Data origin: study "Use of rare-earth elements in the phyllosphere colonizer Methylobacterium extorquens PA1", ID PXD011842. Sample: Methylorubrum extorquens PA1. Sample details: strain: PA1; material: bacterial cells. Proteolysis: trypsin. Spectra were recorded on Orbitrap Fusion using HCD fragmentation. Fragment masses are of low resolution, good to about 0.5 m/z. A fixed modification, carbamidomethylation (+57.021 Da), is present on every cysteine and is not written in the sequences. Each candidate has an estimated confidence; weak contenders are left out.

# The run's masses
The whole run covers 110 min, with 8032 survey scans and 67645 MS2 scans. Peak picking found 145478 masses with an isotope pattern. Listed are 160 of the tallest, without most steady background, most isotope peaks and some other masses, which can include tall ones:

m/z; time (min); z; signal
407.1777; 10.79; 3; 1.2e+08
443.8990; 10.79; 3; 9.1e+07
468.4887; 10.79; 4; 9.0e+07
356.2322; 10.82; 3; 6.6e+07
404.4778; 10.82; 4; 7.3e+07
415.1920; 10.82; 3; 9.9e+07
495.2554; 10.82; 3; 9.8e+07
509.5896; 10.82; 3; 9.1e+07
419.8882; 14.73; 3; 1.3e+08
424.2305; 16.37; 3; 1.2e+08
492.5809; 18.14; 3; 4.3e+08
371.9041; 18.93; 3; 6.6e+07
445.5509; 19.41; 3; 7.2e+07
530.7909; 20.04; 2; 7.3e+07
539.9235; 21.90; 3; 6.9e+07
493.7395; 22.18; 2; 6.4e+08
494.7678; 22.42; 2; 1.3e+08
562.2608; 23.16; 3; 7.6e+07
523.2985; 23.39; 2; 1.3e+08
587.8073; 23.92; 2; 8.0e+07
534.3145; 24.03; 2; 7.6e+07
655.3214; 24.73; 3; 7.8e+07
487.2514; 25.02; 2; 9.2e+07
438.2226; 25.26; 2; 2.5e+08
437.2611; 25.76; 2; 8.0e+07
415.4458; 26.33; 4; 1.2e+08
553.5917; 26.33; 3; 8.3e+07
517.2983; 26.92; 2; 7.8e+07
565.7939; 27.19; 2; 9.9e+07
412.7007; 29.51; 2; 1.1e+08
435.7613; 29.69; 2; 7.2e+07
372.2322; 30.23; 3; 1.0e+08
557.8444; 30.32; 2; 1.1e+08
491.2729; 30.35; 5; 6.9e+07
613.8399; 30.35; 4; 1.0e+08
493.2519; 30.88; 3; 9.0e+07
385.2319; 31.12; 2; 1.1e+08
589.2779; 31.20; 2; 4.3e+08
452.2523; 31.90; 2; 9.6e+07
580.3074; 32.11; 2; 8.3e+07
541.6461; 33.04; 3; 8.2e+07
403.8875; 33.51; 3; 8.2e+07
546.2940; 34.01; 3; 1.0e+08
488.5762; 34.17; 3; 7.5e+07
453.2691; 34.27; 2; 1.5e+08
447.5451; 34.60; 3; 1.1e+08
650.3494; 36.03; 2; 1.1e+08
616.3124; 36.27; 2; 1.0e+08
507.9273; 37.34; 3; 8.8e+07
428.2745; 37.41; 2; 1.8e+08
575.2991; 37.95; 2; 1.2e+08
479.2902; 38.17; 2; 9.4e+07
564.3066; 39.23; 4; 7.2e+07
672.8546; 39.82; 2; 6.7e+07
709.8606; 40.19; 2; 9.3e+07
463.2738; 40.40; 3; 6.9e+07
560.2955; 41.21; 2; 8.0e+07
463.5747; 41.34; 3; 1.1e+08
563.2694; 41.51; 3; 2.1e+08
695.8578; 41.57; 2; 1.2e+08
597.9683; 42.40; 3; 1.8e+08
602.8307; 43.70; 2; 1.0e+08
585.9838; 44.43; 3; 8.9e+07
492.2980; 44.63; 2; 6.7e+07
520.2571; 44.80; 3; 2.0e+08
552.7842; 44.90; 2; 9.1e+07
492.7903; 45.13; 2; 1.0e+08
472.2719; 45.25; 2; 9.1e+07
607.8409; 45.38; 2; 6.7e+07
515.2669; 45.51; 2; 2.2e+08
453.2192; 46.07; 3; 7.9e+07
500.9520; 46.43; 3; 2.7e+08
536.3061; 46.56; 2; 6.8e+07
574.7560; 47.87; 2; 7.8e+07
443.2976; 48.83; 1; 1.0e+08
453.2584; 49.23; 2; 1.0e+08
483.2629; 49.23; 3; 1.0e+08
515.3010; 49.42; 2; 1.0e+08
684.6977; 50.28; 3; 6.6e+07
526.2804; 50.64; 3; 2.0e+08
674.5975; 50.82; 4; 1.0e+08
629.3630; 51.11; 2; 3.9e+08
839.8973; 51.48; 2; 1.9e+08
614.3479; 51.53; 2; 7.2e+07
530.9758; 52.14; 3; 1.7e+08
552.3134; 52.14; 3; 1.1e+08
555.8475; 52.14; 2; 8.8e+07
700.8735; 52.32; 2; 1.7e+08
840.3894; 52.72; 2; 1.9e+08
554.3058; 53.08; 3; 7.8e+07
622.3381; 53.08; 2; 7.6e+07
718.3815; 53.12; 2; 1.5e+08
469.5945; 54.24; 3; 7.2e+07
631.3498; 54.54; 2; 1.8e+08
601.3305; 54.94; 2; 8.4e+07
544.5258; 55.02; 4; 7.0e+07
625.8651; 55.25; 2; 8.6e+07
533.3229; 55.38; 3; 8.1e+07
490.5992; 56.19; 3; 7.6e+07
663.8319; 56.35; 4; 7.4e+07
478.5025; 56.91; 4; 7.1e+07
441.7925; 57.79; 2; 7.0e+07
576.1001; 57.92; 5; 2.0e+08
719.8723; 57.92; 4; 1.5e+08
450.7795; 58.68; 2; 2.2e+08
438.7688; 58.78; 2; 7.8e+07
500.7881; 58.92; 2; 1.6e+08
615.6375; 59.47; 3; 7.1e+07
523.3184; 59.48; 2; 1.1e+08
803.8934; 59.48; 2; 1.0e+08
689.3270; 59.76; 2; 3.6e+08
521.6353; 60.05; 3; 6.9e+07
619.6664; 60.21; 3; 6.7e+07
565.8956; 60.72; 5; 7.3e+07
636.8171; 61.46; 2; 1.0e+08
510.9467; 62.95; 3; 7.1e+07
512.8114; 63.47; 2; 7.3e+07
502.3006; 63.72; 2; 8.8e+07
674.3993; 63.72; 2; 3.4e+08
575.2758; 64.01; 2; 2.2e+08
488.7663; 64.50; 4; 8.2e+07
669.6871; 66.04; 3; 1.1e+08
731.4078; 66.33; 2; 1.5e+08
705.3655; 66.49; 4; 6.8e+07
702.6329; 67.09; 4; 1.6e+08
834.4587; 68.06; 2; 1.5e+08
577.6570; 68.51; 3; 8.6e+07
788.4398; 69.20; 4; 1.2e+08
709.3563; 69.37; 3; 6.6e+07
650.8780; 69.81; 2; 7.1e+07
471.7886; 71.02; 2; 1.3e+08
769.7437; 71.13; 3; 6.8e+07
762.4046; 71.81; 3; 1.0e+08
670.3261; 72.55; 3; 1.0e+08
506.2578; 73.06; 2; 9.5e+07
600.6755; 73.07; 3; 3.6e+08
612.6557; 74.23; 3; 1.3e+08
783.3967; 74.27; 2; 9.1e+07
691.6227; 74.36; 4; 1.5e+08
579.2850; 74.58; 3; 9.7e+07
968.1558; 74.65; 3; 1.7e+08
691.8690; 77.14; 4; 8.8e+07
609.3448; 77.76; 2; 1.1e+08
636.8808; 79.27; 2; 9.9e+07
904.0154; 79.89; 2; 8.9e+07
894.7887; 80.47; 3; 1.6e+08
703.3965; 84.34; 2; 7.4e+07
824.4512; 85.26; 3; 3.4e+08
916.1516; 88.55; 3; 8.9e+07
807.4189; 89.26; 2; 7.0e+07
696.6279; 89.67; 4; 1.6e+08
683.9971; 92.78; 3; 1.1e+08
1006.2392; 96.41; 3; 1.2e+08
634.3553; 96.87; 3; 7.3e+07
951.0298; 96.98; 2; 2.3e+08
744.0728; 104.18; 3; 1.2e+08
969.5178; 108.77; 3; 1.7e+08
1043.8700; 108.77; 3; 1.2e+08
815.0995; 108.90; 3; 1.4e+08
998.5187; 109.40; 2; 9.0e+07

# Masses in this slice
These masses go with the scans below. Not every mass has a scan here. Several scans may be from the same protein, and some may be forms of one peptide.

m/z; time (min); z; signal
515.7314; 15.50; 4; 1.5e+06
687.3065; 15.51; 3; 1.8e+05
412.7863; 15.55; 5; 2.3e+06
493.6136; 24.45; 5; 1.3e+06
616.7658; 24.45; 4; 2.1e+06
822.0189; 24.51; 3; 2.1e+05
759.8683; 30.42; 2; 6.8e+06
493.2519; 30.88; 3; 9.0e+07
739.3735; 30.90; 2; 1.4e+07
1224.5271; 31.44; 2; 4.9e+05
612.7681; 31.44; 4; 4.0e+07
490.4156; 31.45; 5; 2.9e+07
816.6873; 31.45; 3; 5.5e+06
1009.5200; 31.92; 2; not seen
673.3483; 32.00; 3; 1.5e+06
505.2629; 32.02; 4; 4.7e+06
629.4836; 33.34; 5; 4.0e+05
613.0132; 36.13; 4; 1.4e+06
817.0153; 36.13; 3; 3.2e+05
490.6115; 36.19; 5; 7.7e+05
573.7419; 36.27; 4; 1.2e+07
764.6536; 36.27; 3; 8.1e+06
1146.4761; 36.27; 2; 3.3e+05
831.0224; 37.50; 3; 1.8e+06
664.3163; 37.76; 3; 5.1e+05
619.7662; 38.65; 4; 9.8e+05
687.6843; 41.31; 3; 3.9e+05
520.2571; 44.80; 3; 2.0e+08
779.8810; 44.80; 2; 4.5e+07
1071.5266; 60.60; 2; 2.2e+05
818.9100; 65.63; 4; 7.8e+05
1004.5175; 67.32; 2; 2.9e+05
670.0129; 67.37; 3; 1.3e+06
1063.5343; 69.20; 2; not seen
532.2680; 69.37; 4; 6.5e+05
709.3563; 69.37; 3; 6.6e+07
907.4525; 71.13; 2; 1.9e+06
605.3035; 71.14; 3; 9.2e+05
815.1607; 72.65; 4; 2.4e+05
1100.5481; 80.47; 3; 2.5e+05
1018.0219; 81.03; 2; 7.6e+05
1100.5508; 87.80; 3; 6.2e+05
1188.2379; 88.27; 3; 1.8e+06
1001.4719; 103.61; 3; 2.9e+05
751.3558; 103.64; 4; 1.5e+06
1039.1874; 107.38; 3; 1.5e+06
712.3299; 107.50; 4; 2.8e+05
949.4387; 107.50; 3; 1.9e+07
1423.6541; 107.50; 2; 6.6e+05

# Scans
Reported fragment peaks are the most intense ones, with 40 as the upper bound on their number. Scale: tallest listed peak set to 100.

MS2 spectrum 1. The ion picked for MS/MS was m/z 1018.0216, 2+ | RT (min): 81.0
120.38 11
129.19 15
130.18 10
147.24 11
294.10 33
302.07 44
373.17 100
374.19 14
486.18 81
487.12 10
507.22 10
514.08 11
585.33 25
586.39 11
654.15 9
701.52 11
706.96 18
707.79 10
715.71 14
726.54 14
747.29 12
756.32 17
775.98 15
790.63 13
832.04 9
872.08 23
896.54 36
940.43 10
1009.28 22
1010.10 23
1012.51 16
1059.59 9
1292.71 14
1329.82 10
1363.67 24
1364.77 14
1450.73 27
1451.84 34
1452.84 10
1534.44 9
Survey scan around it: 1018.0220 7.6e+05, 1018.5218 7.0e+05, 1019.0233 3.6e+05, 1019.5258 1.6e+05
Putative peptide: (fo)-TDGALVSANKLDDTVNVFK, fairly confident, 90%
Assignments: y1 = 147.24, y2 = 294.10, y4 = 507.22, y11 = 1292.71, y12 = 1363.67, y13 = 1450.73, y15++ = 832.04, b3 = 302.07, b4 = 373.17, b5 = 486.18, b6 = 585.33, b7-H2O = 654.15, parent-H2O++ = 1009.28, b4 isotope = 374.19, b5 isotope = 487.12, b6 isotope = 586.39, y12 isotope = 1364.77

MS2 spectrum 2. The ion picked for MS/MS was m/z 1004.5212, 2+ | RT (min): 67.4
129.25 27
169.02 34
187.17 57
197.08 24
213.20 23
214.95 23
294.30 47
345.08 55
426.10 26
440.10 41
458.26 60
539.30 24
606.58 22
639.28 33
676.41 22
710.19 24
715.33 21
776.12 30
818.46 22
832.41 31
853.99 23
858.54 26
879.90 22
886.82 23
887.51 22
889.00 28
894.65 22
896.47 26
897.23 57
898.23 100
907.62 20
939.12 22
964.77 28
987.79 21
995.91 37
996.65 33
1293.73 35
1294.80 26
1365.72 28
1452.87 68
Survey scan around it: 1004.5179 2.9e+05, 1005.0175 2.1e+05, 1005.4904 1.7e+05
Putative peptide: TDGALVSAN(deam)KLDDTVNVFK, tentative, 40%; alternatively TDGALVSANKLDDTVN(deam)VFK, doubtful, 15%
The fragments leave the site open.
Assignments for the first candidate: y2 = 294.30, y5 = 606.58, y11 = 1293.73, y14++ = 776.12, y15++ = 832.41, y17++ = 896.47, b4 = 345.08, b5 = 458.26, b8 = 715.33, y1-H2O = 129.25, y17-H2O++ = 887.51, b5-H2O = 440.10, b6-H2O = 539.30, parent-H2O++ = 995.91, y11 isotope = 1294.80

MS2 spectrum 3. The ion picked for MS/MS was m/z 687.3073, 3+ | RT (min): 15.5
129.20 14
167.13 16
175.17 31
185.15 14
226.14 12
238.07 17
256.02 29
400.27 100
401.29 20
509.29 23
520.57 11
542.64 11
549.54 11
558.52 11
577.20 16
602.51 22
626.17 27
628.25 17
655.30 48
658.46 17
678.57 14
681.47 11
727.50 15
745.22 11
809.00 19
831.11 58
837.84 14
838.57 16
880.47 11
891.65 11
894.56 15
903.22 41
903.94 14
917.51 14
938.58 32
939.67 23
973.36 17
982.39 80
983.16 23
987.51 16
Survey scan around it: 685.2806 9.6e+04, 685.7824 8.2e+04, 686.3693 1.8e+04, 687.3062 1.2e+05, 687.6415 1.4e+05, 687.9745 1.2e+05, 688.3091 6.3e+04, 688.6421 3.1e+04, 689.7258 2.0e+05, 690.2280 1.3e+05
Putative peptide: PSAMGYHNQGHDSYDPKR, confident, 99%
Assignments: y1 = 175.17, y3 = 400.27, y5 = 678.57, y7 = 880.47, y8++ = 509.29, y12++ = 727.50, y13++ = 809.00, y14++ = 837.84, y15++ = 903.22, y16++ = 938.58, y16+++ = 626.17, y17++ = 982.39, y17+++ = 655.30, b2 = 185.15, b3 = 256.02, b15++ = 831.11, b2-H2O = 167.13, b3-H2O = 238.07, parent-H2O+++ = 681.47, y3 isotope = 401.29

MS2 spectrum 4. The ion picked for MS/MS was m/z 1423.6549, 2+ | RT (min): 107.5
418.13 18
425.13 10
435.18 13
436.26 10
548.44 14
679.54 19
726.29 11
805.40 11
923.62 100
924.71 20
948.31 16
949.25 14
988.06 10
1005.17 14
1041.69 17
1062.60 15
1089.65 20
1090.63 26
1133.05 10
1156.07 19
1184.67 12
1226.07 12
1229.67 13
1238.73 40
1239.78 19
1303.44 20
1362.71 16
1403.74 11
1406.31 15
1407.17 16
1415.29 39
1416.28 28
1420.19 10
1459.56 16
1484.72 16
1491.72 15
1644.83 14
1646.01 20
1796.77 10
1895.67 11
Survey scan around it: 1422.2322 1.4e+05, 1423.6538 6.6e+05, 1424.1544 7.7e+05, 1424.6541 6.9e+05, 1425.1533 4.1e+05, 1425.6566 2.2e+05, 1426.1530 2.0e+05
Putative peptide: ELFFMGINHICMDWEPFMLPYR, fairly confident, 90%
Assignments: y4 = 548.44, y5 = 679.54, y7 = 923.62, y9 = 1238.73, y11 = 1484.72, y12 = 1644.83, y14++ = 948.31, y15++ = 1005.17, b9 = 1089.65, b11 = 1362.71, b10-H2O = 1184.67, y7 isotope = 924.71, y9 isotope = 1239.78

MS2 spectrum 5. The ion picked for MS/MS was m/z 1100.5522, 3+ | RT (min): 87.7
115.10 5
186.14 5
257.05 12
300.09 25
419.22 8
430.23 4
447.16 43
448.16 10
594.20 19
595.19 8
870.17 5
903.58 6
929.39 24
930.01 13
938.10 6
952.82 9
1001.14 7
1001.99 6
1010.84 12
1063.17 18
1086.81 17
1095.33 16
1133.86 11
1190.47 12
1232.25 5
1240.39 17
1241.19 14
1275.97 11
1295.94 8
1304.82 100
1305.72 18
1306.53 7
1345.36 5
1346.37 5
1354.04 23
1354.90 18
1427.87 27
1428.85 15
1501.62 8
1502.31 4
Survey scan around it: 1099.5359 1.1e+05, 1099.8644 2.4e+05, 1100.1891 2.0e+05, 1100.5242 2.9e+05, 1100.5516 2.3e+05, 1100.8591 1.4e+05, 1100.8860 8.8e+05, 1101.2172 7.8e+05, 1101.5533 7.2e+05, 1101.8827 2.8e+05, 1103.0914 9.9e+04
Putative peptide: (carb)-AGQFFVGATLNMYPGPKGDRQNYEGLGQIK, tentative, 40%
Assignments: y17++ = 929.39, y18++ = 1010.84, y22++ = 1240.39, y23++ = 1275.97, y24+++ = 870.17, y25++ = 1354.04, y27+++ = 1001.14, b1 = 115.10, b3 = 300.09, b4 = 447.16, b5 = 594.20, b26+++ = 952.82, b4-NH3 = 430.23, a4 = 419.22, b4 isotope = 448.16, b5 isotope = 595.19

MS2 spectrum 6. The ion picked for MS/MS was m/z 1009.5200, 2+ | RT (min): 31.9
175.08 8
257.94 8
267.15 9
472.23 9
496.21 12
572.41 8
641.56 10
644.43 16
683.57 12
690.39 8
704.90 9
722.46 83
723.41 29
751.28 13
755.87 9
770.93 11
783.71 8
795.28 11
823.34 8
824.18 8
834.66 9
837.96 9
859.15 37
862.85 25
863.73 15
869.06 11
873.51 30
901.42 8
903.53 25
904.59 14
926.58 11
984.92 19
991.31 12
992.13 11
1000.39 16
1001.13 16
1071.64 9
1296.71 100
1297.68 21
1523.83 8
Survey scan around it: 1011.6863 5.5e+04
Putative peptide: SVDLKTGQPVRDPEYGTR, fairly confident, 90%
Assignments: y1 = 175.08, y4 = 496.21, y6 = 722.46, y15++ = 859.15, b6 = 644.43, b9 = 926.58, b12 = 1296.71, b7-H2O = 683.57, parent-H2O++ = 1000.39, y6 isotope = 723.41, b12 isotope = 1297.68

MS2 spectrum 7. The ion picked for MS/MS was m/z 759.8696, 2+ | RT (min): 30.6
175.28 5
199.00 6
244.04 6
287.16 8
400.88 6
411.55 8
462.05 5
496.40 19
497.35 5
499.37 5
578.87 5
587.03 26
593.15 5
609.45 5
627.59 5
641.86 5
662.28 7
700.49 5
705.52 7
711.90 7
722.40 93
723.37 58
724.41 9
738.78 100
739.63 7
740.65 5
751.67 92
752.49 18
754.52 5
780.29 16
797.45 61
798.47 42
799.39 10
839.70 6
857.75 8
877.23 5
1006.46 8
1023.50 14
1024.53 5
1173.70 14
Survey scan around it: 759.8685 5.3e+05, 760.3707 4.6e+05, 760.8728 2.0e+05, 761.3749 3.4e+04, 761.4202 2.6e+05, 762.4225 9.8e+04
Putative peptide: no confident match

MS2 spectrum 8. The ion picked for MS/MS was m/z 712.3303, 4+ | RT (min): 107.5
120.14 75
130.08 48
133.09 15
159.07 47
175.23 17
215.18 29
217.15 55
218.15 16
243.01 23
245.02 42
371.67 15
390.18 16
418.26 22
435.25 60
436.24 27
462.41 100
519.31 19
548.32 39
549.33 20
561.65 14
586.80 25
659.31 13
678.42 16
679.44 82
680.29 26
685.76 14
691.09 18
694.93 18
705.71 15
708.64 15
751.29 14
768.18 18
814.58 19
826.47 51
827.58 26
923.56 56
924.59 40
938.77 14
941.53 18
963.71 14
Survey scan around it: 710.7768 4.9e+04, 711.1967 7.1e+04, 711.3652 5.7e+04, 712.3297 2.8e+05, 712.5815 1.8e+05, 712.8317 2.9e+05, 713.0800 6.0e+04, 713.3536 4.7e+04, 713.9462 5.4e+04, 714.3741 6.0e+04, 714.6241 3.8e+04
Same neutral mass as scan 4, at another charge and at about the same time. Recurring here: that scan's y4, y5 and y7.
Putative peptide: ELFFMGINHICMDWEPFMLPYR, fairly confident, 90%
Assignments: y1 = 175.23, y3 = 435.25, y4 = 548.32, y5 = 679.44, y6 = 826.47, y7 = 923.56, y7++ = 462.41, b2 = 243.01, b3 = 390.18, y3-NH3 = 418.26, b4-H2O = 519.31, a2 = 215.18, immonium F = 120.14, immonium W = 159.07, y5 isotope = 680.29, y6 isotope = 827.58, y7 isotope = 924.59

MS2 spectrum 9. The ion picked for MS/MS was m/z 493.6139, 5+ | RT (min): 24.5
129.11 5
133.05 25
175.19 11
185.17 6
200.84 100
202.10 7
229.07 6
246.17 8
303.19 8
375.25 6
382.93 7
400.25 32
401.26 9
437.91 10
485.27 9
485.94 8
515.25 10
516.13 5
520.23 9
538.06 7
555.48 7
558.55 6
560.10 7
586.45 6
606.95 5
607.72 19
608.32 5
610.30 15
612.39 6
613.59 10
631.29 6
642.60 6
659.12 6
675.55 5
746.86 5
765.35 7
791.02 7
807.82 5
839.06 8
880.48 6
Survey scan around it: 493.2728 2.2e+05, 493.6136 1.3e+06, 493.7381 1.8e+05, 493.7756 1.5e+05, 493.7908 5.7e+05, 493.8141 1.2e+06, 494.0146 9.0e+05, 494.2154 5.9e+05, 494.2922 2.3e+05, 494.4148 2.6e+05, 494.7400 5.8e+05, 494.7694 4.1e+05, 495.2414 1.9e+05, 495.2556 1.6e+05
Compared with scan 3, this peptide measures about 404.13 Da heavier. Shared peaks include that scan's y1, y3 and y7.
Putative peptide: DICPSAM(ox)GYHNQGHDSYDPKR, confident, 98%
Assignments: y1 = 175.19, y2 = 303.19, y3 = 400.25, y3++ = 200.84, y4 = 515.25, y6 = 765.35, y7 = 880.48, y12+++ = 485.27, y15+++ = 607.72, b2 = 229.07, y3 isotope = 401.26

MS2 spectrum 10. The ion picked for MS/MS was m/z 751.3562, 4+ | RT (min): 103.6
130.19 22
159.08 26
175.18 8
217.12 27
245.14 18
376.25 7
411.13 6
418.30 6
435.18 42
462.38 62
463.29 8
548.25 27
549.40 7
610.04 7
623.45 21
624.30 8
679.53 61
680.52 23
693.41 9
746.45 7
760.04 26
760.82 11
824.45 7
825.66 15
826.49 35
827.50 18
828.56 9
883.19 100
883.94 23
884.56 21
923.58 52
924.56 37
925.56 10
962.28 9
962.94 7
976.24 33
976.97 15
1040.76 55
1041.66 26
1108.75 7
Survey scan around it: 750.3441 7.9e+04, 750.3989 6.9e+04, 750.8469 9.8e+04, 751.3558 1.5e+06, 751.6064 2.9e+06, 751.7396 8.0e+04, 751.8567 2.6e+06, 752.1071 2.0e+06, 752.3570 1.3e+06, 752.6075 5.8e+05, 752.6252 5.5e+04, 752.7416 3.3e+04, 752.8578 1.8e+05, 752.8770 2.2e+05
Compared with scan 4, this peptide measures about 156.10 Da heavier. The peaks in common include that scan's y4, y5 and y7.
Putative peptide: RELFFMGINHICMDWEPFMLPYR, confident, 99%
Assignments: y1 = 175.18, y3 = 435.18, y4 = 548.25, y5 = 679.53, y6 = 826.49, y7 = 923.58, y7++ = 462.38, b5 = 693.41, b6 = 824.45, b9 = 1108.75, b10++ = 623.45, b12++ = 760.04, b13++ = 825.66, b14++ = 883.19, b15++ = 976.24, b16++ = 1040.76, y3-NH3 = 418.30, immonium W = 159.08, y4 isotope = 549.40, y5 isotope = 680.52, y6 isotope = 827.50, y7 isotope = 924.56

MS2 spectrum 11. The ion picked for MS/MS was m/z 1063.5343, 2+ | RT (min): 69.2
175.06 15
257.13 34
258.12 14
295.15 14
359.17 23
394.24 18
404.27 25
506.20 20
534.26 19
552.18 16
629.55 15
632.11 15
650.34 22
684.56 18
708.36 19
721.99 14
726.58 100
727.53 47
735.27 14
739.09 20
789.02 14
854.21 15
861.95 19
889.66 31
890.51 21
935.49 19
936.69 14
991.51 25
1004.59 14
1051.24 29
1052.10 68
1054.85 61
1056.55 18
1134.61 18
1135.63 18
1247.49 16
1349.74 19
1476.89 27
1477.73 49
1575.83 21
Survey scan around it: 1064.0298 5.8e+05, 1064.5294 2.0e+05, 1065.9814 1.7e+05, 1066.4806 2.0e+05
Putative peptide: AGQFFVGATLNMYPGPKGDR, fairly confident, 90%
Assignments: y1 = 175.06, y6 = 629.55, y7 = 726.58, y8 = 889.66, y10 = 1134.61, y11 = 1247.49, y14 = 1476.89, y14++ = 739.09, y15 = 1575.83, y16++ = 861.95, y17++ = 935.49, b3 = 257.13, b4 = 404.27, b6 = 650.34, y7-H2O = 708.36, b5-NH3 = 534.26, parent-H2O++ = 1054.85, y7 isotope = 727.53, y8 isotope = 890.51

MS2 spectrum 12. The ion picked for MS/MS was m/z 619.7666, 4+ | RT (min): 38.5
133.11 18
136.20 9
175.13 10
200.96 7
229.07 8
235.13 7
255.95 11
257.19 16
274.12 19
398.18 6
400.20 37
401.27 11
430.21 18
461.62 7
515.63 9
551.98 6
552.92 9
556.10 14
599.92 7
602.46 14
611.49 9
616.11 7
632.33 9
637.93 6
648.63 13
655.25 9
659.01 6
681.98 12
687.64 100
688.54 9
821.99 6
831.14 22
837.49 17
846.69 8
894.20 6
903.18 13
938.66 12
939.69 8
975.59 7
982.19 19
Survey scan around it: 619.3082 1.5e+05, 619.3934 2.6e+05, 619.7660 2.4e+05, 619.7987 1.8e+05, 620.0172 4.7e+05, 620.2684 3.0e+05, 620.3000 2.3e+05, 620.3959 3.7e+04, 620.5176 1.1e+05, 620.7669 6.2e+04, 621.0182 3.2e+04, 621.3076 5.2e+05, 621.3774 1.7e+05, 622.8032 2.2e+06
Relative to scan 9, this peptide measures about 12.00 Da heavier. Recurring here: that scan's y1, y3 and y3++.
Putative peptide: (fo)-DICPSAMGYHNQGHDSYDPKR, leaning, 75%
Assignments: y1 = 175.13, y3 = 400.20, y3++ = 200.96, y11++ = 659.01, y14++ = 837.49, y15++ = 903.18, y16++ = 938.66, y17++ = 982.19, y18+++ = 687.64, b2 = 257.19, b11++ = 637.93, a2 = 229.07, y17+++ or b6-NH3 = 655.25, immonium Y = 136.20, y3 isotope = 401.27

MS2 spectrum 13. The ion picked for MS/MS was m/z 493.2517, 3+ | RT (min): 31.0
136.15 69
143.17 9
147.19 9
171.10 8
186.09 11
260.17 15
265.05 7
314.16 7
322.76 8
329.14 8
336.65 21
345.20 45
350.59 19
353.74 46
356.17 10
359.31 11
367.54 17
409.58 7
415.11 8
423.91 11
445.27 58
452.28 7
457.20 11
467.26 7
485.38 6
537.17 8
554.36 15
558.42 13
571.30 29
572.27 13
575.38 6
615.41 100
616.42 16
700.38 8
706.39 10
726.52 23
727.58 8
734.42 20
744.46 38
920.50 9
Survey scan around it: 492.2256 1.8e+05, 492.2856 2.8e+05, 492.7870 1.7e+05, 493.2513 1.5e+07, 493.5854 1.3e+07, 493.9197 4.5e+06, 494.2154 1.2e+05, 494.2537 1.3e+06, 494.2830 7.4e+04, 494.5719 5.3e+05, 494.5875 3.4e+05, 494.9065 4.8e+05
Putative peptide: GDRQNYEGLGQIK, confident, 99%
Assignments: y1 = 147.19, y2 = 260.17, y4 = 445.27, y5 = 558.42, y6 = 615.41, y7 = 744.46, y10++ = 575.38, b3 = 329.14, b4 = 457.20, b5 = 571.30, b6 = 734.42, b6++ = 367.54, b8 = 920.50, b5-NH3 = 554.36, immonium Y = 136.15, b5 isotope = 572.27, y6 isotope = 616.42

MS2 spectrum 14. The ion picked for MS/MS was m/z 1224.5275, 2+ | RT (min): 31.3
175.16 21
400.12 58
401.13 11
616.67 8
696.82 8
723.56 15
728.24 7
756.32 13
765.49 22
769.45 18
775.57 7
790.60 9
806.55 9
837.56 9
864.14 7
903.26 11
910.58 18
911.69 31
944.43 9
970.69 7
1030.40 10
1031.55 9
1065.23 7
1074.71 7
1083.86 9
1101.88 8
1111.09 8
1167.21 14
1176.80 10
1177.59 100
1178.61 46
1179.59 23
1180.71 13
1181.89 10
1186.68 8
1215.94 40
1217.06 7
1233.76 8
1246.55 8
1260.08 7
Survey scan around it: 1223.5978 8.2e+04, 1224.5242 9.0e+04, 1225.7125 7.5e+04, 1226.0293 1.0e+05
Compared with scan 9, this peptide measures about 15.99 Da lighter. Recurring here: that scan's y1, y3 and y6.
Putative peptide: DICPSAMGYHNQGHDSYDPKR, fairly confident, 90%
Assignments: y1 = 175.16, y3 = 400.12, y6 = 765.49, y9 = 1074.71, y14++ = 837.56, y15++ = 903.26, y18++ = 1030.40, y20++ = 1167.21, b7 = 775.57, b11 = 1246.55, parent-H2O++ = 1215.94, y3 isotope = 401.13

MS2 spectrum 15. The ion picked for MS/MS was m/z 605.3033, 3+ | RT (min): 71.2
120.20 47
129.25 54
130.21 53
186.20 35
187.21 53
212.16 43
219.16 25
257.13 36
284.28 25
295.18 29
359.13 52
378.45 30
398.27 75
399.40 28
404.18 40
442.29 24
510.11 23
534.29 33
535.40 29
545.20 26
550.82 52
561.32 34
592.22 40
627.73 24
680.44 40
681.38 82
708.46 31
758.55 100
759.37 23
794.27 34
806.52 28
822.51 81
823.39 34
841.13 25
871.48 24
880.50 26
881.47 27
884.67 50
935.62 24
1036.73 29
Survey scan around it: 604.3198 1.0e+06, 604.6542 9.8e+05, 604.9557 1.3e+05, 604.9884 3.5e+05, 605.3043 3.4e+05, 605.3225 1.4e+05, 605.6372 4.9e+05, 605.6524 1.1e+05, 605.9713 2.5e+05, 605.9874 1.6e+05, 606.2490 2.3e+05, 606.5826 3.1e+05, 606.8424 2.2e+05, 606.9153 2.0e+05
Relative to scan 11, the neutral mass is about 312.17 Da lighter. The peaks in common include scan 11's b3 and b4. Shifted by that mass: that scan's y10 to 822.51 (y7 here), y11 to 935.62 (y8 here).
Putative peptide: AGQFFVGATLNM(ox)YPGPK, confident, 99%
Assignments: y4 = 398.27, y5 = 561.32, y6 = 708.46, y7 = 822.51, y8 = 935.62, y9 = 1036.73, b3 = 257.13, b4 = 404.18, b12++ = 627.73, y3-NH3 = 284.28, y9-H2O++ or y9-NH3++ = 510.11, immonium F = 120.20, y4 isotope = 399.40, y7 isotope = 823.39

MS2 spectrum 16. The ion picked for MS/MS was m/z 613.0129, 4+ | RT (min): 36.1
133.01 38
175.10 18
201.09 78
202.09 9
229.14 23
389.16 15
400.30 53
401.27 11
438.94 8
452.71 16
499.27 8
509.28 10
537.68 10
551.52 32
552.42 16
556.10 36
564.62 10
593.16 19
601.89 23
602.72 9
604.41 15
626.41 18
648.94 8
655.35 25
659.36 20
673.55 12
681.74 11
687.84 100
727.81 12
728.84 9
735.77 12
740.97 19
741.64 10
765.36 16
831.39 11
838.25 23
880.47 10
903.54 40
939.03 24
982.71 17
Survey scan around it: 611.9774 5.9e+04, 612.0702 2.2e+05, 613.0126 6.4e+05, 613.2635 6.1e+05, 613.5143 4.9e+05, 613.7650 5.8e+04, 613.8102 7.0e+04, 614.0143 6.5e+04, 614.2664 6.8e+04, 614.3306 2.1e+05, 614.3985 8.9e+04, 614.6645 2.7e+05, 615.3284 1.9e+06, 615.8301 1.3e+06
Against scan 14, the neutral mass is about 0.98 Da heavier. Recurring here: scan 14's y1, y3, y6 and y15++.
Putative peptide: DICPSAMGYHN(deam)QGHDSYDPKR, fairly confident, 85%; alternatively DICPSAMGYHNQ(deam)GHDSYDPKR, doubtful, 10%
The fragments leave the site open.
Assignments for the first candidate: y1 = 175.10, y3 = 400.30, y6 = 765.36, y7 = 880.47, y8++ = 509.28, y10++ = 601.89, y11++ = 659.36, y12++ = 727.81, y14++ = 838.25, y15++ = 903.54, y16++ = 939.03, y17++ = 982.71, y17+++ = 655.35, y18+++ = 687.84, b2 = 229.14, b3 = 389.16, a2 = 201.09, y16+++ or b6-H2O = 626.41, y3 isotope = 401.27

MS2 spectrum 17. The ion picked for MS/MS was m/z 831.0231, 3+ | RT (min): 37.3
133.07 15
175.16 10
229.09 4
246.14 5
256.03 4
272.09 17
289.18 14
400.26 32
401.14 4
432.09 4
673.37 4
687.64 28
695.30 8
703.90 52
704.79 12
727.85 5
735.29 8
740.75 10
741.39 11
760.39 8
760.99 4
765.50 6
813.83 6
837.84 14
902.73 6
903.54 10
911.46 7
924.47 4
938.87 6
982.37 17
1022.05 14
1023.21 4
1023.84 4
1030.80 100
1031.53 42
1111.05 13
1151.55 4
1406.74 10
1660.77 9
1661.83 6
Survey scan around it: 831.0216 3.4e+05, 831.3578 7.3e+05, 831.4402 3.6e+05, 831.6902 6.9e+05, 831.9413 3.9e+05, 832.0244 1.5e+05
Putative peptide: (carb)-DICPSAMGYHNQGHDSYDPKR, doubtful, 35%
Assignments: y1 = 175.16, y3 = 400.26, y6 = 765.50, y14++ = 837.84, y15++ = 902.73, y16++ = 938.87, y17++ = 982.37, y18++ = 1030.80, y18+++ = 687.64, y19+++ = 740.75, b2 = 272.09, b3 = 432.09, y3 isotope = 401.14

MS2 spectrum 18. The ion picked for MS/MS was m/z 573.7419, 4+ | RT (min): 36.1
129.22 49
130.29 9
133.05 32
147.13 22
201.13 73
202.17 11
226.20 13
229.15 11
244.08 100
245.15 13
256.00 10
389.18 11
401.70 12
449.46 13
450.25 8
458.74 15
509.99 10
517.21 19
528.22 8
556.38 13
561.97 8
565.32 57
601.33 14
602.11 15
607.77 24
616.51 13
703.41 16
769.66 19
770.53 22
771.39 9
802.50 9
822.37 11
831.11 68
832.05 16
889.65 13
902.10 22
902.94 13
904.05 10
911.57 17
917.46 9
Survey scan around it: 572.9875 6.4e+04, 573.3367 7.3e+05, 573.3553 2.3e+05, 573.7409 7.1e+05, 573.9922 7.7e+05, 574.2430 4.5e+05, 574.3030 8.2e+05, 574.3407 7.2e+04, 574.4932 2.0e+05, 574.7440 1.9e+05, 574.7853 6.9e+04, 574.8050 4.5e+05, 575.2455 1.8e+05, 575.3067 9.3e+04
Putative peptide: DICPSAMGYHNQGHDSYDPK, fairly confident, 90%
Assignments: y1 = 147.13, y2 = 244.08, b2 = 229.15, b3 = 389.18, b15+++ = 561.97, y1-H2O = 129.22, a2 = 201.13

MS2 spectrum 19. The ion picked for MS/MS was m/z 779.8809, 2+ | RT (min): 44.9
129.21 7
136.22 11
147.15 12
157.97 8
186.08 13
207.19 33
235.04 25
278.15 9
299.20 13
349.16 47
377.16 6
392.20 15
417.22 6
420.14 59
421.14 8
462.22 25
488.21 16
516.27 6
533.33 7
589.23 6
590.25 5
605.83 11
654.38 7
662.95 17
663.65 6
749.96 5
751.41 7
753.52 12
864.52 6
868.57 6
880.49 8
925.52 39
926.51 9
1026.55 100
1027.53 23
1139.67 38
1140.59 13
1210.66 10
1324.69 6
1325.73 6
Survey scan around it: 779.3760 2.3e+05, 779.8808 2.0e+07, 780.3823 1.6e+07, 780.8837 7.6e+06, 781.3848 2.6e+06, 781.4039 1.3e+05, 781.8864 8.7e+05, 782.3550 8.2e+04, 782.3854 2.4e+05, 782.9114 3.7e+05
Putative peptide: AYNAITGDYKWEK, confident, 99%
Assignments: y1 = 147.15, y3 = 462.22, y5 = 753.52, y6 = 868.57, y7 = 925.52, y8 = 1026.55, y9 = 1139.67, y10 = 1210.66, y10++ = 605.83, y11 = 1324.69, y11++ = 662.95, b2 = 235.04, b3 = 349.16, b4 = 420.14, b5 = 533.33, y1-H2O = 129.21, b5-NH3 = 516.27, a2 = 207.19, a4 = 392.20, immonium Y = 136.22, b4 isotope = 421.14, y7 isotope = 926.51, y8 isotope = 1027.53, y9 isotope = 1140.59, y11 isotope = 1325.73

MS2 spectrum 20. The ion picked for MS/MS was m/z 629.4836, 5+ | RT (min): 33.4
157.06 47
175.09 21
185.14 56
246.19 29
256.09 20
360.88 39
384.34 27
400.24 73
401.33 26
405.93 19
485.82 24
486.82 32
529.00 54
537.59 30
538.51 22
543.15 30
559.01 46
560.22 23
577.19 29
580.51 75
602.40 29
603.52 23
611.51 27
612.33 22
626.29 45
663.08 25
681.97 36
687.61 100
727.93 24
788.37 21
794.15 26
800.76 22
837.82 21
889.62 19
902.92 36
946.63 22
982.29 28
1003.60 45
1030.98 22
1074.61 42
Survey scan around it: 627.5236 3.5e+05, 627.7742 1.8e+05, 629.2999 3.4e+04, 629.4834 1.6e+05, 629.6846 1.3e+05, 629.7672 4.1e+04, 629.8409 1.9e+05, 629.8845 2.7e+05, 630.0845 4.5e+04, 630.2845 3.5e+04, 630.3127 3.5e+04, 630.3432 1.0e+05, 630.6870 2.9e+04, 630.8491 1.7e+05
Against scan 14, the neutral mass is about 695.34 Da heavier. Recurring here: scan 14's y1, y3, y9 and y15++.
Putative peptide: MDHLAKDICPSAMGYHNQGHDSYDPKR, fairly confident, 90%
Assignments: y1 = 175.09, y3 = 400.24, y9 = 1074.61, y14+++ = 559.01, y15++ = 902.92, y17++ = 982.29, y18+++ = 687.61, b3 = 384.34, b9++ = 543.15, y1-H2O = 157.06, y3 isotope = 401.33

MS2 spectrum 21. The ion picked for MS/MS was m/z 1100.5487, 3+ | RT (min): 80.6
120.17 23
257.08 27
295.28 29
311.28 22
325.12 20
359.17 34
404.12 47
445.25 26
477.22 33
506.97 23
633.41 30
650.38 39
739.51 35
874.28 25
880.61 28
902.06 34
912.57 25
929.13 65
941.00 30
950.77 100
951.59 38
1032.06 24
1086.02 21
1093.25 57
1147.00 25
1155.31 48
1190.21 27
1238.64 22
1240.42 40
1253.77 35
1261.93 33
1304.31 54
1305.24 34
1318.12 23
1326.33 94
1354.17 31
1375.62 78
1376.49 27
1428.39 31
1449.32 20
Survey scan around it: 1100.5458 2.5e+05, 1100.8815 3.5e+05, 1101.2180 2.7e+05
Putative peptide: AGQFFVGATLNMYPGPK(carb)GDRQNYEGLGQIK, doubtful, 35%
Assignments: y4 = 445.25, y13++ = 739.51, y16++ = 902.06, y17++ = 950.77, y18++ = 1032.06, y22++ = 1261.93, y25++ = 1375.62, b3 = 257.08, b4 = 404.12, b6 = 650.38, b26++ = 1428.39, immonium F = 120.17

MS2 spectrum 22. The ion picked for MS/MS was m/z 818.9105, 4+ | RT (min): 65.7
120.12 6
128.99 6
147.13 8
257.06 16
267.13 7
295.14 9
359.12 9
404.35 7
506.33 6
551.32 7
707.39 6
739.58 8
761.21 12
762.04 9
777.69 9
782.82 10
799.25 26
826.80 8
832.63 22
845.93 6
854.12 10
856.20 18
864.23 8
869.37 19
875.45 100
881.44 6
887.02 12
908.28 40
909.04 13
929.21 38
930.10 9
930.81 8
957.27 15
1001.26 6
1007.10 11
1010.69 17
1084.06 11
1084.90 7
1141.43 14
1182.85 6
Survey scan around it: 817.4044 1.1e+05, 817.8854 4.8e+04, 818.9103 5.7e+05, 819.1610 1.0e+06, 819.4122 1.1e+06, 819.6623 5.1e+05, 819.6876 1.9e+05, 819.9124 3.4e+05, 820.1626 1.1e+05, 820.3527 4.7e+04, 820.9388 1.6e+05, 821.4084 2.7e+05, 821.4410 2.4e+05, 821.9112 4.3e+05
Putative peptide: AGQFFVGATLNM(ox)YPGPKGDRQNYEGLGQIK, fairly confident, 90%
Assignments: y1 = 147.13, y13++ = 739.58, y17++ = 929.21, y18++ = 1010.69, y19++ = 1084.06, y20++ = 1141.43, y22+++ = 832.63, y23+++ = 856.20, y24+++ = 875.45, y25+++ = 908.28, y26+++ = 957.27, b3 = 257.06, b4 = 404.35, b5 = 551.32, b7 = 707.39, b24+++ = 887.02, y20+++ or b8-NH3 = 761.21, immonium F = 120.12

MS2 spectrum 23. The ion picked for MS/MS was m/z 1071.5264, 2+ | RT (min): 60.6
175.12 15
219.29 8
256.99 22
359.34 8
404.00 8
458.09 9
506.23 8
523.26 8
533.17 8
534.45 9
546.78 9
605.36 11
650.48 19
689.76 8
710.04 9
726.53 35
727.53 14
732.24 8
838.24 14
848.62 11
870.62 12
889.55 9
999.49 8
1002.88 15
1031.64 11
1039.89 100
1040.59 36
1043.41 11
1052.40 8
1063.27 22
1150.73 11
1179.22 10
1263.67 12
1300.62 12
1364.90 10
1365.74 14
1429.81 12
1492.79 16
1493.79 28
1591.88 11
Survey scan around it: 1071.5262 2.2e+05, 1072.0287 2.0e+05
Relative to scan 11, the neutral mass is about 15.98 Da heavier. Shared peaks include that scan's b3, b4, b6, y1, y7 and y8. Moved by the same mass: scan 11's y10 to 1150.73, y11 to 1263.67, y14 to 1492.79, y15 to 1591.88.
Putative peptide: AGQFFVGATLNM(ox)YPGPKGDR, confident, 99%
Assignments: y1 = 175.12, y7 = 726.53, y8 = 889.55, y10 = 1150.73, y11 = 1263.67, y12 = 1364.90, y14 = 1492.79, y15 = 1591.88, b3 = 256.99, b4 = 404.00, b6 = 650.48, b5-H2O = 533.17, b5-NH3 = 534.45, a5 = 523.26, y7 isotope = 727.53

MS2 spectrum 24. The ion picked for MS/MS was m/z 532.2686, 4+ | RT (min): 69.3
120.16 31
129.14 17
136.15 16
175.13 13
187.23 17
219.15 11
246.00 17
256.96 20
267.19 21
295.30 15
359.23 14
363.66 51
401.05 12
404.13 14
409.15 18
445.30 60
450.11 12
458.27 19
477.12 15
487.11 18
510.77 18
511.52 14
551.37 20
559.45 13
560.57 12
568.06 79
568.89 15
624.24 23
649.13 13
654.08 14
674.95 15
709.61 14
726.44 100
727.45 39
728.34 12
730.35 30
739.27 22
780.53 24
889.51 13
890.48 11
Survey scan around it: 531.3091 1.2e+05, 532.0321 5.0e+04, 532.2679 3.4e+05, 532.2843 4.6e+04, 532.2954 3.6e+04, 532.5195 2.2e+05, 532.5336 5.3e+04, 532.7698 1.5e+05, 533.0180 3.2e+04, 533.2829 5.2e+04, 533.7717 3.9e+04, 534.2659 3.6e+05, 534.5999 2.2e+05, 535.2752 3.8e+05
The same neutral mass as scan 11, at another charge and at about the same time. The peaks in common include that scan's b4, y1, y7, y8 and y14++.
Putative peptide: AGQFFVGATLNMYPGPKGDR, confident, 99%
Assignments: y1 = 175.13, y7 = 726.44, y7++ = 363.66, y8 = 889.51, y8++ = 445.30, y9++ = 510.77, y10++ = 568.06, y12++ = 674.95, y14++ = 739.27, b2 = 129.14, b4 = 404.13, b5 = 551.37, y4-NH3 = 458.27, y11++ or y17+++ = 624.24, immonium F = 120.16, immonium Y = 136.15, y7 isotope = 727.45

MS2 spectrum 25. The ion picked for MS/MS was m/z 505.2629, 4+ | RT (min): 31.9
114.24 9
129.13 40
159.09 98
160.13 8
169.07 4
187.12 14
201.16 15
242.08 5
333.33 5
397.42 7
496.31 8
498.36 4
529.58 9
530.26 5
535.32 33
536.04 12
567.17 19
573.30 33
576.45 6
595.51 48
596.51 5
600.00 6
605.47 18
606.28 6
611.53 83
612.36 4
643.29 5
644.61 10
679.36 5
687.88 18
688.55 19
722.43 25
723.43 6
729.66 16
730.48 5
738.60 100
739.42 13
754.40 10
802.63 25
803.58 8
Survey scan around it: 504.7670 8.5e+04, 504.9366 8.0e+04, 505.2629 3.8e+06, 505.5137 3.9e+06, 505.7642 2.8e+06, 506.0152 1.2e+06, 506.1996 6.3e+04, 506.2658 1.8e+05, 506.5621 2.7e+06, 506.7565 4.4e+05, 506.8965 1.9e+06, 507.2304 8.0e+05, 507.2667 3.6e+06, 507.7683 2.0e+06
Putative peptide: SVDLKTGQPVRDPEYGTR, confident, 99%
Assignments: y3 = 333.33, y4 = 496.31, y6 = 722.43, y10++ = 595.51, y12++ = 687.88, y13++ = 738.60, y14++ = 802.63, y14+++ = 535.32, y15+++ = 573.30, y16+++ = 611.53, b2 = 187.12, y13-H2O++ = 729.66, b2-H2O = 169.07, a2 = 159.09, b6 or y17+++ = 644.61, y6 isotope = 723.43

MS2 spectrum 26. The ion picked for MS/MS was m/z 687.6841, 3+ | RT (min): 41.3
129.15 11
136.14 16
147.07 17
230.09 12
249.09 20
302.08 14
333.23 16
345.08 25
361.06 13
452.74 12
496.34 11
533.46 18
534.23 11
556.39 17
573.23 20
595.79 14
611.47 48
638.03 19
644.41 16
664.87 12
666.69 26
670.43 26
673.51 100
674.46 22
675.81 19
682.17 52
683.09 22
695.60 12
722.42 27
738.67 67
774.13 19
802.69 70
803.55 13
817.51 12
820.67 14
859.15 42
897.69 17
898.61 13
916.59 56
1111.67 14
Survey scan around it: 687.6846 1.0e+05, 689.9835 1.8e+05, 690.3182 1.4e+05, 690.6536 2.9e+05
Putative peptide: (carb)-SVDLKTGQPVRDPEYGTR, doubtful, 30%
Assignments: y3 = 333.23, y4 = 496.34, y6 = 722.42, y10++ = 595.79, y13++ = 738.67, y14++ = 802.69, y15++ = 859.15, y15+++ = 573.23, y16++ = 916.59, y16+++ = 611.47, y17+++ = 644.41, b2 = 230.09, b3 = 345.08, b12++ or b6-NH3 = 670.43, immonium Y = 136.14

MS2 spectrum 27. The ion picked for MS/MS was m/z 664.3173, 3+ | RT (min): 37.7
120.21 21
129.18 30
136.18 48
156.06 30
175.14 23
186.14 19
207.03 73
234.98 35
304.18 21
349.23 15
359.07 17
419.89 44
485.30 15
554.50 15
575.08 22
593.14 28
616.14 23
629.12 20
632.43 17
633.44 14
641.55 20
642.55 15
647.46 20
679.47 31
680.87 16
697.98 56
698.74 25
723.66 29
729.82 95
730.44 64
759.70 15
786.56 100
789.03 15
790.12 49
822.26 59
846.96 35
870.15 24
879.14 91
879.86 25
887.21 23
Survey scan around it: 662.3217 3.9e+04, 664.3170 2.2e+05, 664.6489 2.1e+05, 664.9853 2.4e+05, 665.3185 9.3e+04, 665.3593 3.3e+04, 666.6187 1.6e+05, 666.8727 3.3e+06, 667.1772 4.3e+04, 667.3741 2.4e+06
Relative to scan 19, the neutral mass is about 432.18 Da heavier. Recurring here: that scan's b2 and b3. Shifted by that mass, divided by the ion's charge: that scan's y10++ to 822.26 (y13++ here), y11++ to 879.14 (y14++ here).
Putative peptide: AYNAITGDYKWEKM(ox)ER, confident, 98%
Assignments: y1 = 175.14, y2 = 304.18, y8++ = 593.14, y10++ = 679.47, y11++ = 729.82, y12++ = 786.56, y13++ = 822.26, y14++ = 879.14, b2 = 234.98, b3 = 349.23, b9++ = 485.30, b6-H2O = 616.14, b12-H2O++ = 697.98, a2 = 207.03, immonium Y = 136.18

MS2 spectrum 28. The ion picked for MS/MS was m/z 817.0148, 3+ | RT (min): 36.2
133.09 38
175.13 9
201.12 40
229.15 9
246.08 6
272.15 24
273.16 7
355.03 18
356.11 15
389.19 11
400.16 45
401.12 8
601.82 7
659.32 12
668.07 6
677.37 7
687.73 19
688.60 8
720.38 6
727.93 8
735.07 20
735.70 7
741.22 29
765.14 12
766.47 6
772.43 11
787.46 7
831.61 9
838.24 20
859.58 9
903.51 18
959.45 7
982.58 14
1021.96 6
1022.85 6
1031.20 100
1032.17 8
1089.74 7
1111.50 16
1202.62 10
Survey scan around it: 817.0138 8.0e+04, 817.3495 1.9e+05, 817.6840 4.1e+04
Same neutral mass as scan 16, at another charge and at about the same time. Shared peaks include scan 16's y3, y10++, y11++, y12++, y14++, y15++, y17++ and y18+++.
Putative peptide: DICPSAMGYHN(deam)QGHDSYDPKR, fairly confident, 90%
Assignments: y1 = 175.13, y3 = 400.16, y10 = 1202.62, y10++ = 601.82, y11++ = 659.32, y12++ = 727.93, y14++ = 838.24, y15++ = 903.51, y17++ = 982.58, y18++ = 1031.20, y18+++ = 687.73, y19+++ = 741.22, b2 = 229.15, b3 = 389.19, y18-H2O++ = 1021.96, a2 = 201.12, y3 isotope = 401.12

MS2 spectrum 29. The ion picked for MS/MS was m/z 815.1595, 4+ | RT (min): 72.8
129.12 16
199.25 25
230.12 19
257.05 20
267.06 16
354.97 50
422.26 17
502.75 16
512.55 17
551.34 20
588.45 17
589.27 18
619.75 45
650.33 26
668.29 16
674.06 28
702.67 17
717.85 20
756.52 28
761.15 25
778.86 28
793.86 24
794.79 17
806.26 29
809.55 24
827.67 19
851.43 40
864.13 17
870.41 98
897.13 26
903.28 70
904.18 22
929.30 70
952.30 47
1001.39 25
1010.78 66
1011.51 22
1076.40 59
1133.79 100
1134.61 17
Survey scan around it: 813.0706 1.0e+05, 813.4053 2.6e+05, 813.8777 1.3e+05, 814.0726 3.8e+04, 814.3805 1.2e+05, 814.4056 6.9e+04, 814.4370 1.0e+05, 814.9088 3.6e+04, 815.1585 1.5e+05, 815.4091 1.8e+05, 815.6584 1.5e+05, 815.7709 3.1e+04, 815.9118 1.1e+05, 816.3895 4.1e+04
Putative peptide: AGQFFVGATLNMYPGPKGDRQN(deam)YEGLGQIK, doubtful, 30%; alternatively AGQFFVGATLN(deam)MYPGPKGDRQNYEGLGQIK, doubtful, 15%; alternatively AGQFFVGATLNMYPGPKGDRQ(deam)NYEGLGQIK, doubtful, 10%; alternatively AGQFFVGATLNMYPGPKGDRQNYEGLGQ(deam)IK, doubtful, 10%
The fragments leave the site open.
Assignments for the first candidate: y17++ = 929.30, y18++ = 1010.78, y19++ = 1076.40, y20++ = 1133.79, y21+++ = 793.86, y22+++ = 827.67, y23+++ = 851.43, y24+++ = 870.41, y25+++ = 903.28, y26+++ = 952.30, y27+++ = 1001.39, b3 = 257.05, b5 = 551.34, b6 = 650.33, b2 or y1-H2O = 129.12

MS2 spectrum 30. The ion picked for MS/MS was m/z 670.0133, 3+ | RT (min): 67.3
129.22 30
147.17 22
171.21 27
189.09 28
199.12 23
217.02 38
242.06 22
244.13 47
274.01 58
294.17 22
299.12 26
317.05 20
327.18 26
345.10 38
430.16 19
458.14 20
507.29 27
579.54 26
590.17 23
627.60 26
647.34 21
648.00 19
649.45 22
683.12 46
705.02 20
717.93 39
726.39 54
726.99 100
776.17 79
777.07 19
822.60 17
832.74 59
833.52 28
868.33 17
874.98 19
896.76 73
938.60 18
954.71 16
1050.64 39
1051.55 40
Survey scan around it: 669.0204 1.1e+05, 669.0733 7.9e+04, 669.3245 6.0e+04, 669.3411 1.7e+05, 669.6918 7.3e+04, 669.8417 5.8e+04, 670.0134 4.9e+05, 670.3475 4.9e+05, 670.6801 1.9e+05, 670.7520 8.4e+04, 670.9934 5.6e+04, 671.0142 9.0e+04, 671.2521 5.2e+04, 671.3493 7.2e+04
Against scan 1, this peptide measures about 27.01 Da lighter. Shared peaks include that scan's y1, y2 and y4.
Putative peptide: TDGALVSAN(deam)KLDDTVNVFK, leaning, 65%; alternatively TDGALVSANKLDDTVN(deam)VFK, doubtful, 10%
The fragments leave the site open.
Assignments for the first candidate: y1 = 147.17, y2 = 294.17, y4 = 507.29, y9 = 1050.64, y10++ = 590.17, y11++ = 647.34, y12++ = 683.12, y13++ = 726.39, y14++ = 776.17, y15++ = 832.74, y16++ = 868.33, y17++ = 896.76, b2 = 217.02, b3 = 274.01, b4 = 345.10, b5 = 458.14, b2-H2O = 199.12, b4-H2O = 327.18, a2 = 189.09, a5 = 430.16

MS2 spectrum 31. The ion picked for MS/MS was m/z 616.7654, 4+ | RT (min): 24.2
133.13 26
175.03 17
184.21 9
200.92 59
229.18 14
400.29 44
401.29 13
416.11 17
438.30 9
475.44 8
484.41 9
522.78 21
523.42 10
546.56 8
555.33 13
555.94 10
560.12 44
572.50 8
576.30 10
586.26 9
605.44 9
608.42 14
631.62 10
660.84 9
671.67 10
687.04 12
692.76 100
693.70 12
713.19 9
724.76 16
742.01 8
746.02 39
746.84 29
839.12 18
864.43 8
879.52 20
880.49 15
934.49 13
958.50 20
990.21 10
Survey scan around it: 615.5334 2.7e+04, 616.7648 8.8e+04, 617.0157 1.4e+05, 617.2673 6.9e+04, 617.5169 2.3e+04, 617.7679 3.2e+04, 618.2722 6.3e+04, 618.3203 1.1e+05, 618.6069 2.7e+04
The same neutral mass as scan 9, in a different charge state and at about the same time. Recurring here: scan 9's b2, y1 and y3.
Putative peptide: DICPSAM(ox)GYHNQGHDSYDPKR, fairly confident, 90%
Assignments: y1 = 175.03, y3 = 400.29, y17++ = 990.21, y18+++ = 692.76, y19+++ = 746.02, b2 = 229.18, b13++ = 724.76, b5-H2O = 555.33, y3++ or a2 = 200.92, y16+++ or b11++ = 631.62, y3 isotope = 401.29

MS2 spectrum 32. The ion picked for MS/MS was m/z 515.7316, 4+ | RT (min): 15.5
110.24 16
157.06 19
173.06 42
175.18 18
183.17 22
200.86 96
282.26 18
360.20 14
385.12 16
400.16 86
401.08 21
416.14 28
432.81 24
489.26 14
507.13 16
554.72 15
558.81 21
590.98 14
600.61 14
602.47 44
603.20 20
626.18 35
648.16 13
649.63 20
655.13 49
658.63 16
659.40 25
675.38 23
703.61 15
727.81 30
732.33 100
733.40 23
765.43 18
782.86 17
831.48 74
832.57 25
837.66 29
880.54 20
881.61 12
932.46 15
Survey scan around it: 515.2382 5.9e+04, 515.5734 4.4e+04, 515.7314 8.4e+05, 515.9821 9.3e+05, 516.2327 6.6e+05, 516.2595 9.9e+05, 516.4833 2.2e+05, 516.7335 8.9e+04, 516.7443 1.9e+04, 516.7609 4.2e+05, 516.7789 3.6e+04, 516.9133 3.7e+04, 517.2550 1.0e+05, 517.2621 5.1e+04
Same neutral mass as scan 3, at another charge and at about the same time. Recurring here: scan 3's y1, y3, y7, y12++, y14++, y16+++ and y17+++.
Putative peptide: PSAMGYHNQGHDSYDPKR, confident, 99%
Assignments: y1 = 175.18, y3 = 400.16, y3++ = 200.86, y6 = 765.43, y7 = 880.54, y11++ = 658.63, y12++ = 727.81, y14++ = 837.66, y14+++ = 558.81, y16+++ = 626.18, y17+++ = 655.13, b11++ = 590.98, b12++ = 648.16, b12+++ = 432.81, a2 or y1-H2O = 157.06, immonium H = 110.24, y3 isotope = 401.08, y7 isotope = 881.61

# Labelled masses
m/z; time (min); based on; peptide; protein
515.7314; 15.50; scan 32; PSAMGYHNQGHDSYDPKR; mxaF
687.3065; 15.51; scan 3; PSAMGYHNQGHDSYDPKR; mxaF
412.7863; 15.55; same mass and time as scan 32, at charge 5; PSAMGYHNQGHDSYDPKR; mxaF
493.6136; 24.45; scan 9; DICPSAM(ox)GYHNQGHDSYDPKR; mxaF
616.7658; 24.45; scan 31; DICPSAM(ox)GYHNQGHDSYDPKR; mxaF
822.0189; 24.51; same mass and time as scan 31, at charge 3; DICPSAM(ox)GYHNQGHDSYDPKR; mxaF
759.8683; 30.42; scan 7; not assigned; -
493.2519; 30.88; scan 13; GDRQNYEGLGQIK; mxaF
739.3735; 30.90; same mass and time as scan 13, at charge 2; GDRQNYEGLGQIK; mxaF
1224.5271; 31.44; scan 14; DICPSAMGYHNQGHDSYDPKR; mxaF
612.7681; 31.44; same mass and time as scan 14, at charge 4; DICPSAMGYHNQGHDSYDPKR; mxaF
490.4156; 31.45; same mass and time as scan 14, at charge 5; DICPSAMGYHNQGHDSYDPKR; mxaF
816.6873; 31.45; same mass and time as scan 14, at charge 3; DICPSAMGYHNQGHDSYDPKR; mxaF
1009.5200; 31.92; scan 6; SVDLKTGQPVRDPEYGTR; mxaF
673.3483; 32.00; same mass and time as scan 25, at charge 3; SVDLKTGQPVRDPEYGTR; mxaF
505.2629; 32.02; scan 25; SVDLKTGQPVRDPEYGTR; mxaF
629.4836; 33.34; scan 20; MDHLAKDICPSAMGYHNQGHDSYDPKR; mxaF
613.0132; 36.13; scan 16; DICPSAMGYHN(deam)QGHDSYDPKR (site uncertain); mxaF
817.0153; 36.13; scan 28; DICPSAMGYHN(deam)QGHDSYDPKR; mxaF
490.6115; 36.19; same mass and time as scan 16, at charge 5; DICPSAMGYHN(deam)QGHDSYDPKR (site uncertain); mxaF
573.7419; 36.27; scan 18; DICPSAMGYHNQGHDSYDPK; mxaF
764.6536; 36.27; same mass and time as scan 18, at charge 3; DICPSAMGYHNQGHDSYDPK; mxaF
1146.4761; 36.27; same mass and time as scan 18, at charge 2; DICPSAMGYHNQGHDSYDPK; mxaF
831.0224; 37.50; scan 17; (carb)-DICPSAMGYHNQGHDSYDPKR (only a guess); mxaF, if the peptide is right
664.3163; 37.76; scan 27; AYNAITGDYKWEKM(ox)ER; mxaF
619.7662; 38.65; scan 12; (fo)-DICPSAMGYHNQGHDSYDPKR (uncertain); mxaF, if the peptide is right
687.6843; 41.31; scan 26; (carb)-SVDLKTGQPVRDPEYGTR (only a guess); mxaF, if the peptide is right
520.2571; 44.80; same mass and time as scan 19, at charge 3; AYNAITGDYKWEK; mxaF
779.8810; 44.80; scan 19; AYNAITGDYKWEK; mxaF
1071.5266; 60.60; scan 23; AGQFFVGATLNM(ox)YPGPKGDR; mxaF
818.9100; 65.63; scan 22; AGQFFVGATLNM(ox)YPGPKGDRQNYEGLGQIK; mxaF
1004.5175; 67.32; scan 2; TDGALVSAN(deam)KLDDTVNVFK (only a guess); mxaF, if the peptide is right
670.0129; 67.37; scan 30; TDGALVSAN(deam)KLDDTVNVFK (uncertain); mxaF, if the peptide is right
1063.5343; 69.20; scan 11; AGQFFVGATLNMYPGPKGDR; mxaF
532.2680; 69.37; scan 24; AGQFFVGATLNMYPGPKGDR; mxaF
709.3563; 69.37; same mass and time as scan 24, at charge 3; AGQFFVGATLNMYPGPKGDR; mxaF
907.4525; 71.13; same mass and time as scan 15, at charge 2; AGQFFVGATLNM(ox)YPGPK; mxaF
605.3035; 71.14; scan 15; AGQFFVGATLNM(ox)YPGPK; mxaF
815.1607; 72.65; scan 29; AGQFFVGATLNMYPGPKGDRQN(deam)YEGLGQIK (only a guess); mxaF, if the peptide is right
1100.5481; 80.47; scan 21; AGQFFVGATLNMYPGPK(carb)GDRQNYEGLGQIK (only a guess); mxaF, if the peptide is right
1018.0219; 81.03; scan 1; (fo)-TDGALVSANKLDDTVNVFK; mxaF
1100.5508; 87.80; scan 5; (carb)-AGQFFVGATLNMYPGPKGDRQNYEGLGQIK (only a guess); mxaF, if the peptide is right
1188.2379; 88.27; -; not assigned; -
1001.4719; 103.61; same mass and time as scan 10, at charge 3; RELFFMGINHICMDWEPFMLPYR; mxaF
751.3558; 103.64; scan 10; RELFFMGINHICMDWEPFMLPYR; mxaF
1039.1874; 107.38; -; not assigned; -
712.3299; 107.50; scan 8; ELFFMGINHICMDWEPFMLPYR; mxaF
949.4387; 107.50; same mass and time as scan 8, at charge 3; ELFFMGINHICMDWEPFMLPYR; mxaF
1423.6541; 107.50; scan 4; ELFFMGINHICMDWEPFMLPYR; mxaF

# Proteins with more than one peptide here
- Scans 1, 3, 4, 6, 8, 9, 10, 11, 13, 14, 15, 16, 18, 19, 20, 22, 23, 24, 25, 27, 28, 31 and 32: 14 peptides of Methanol dehydrogenase, alpha subunit (mxaF, A0A1P8QPB7, Methylorubrum extorquens). These scans cover residues 368-499 of its 626 residues. Scans 2, 5, 12, 17, 21, 26, 29 and 30 may belong here too.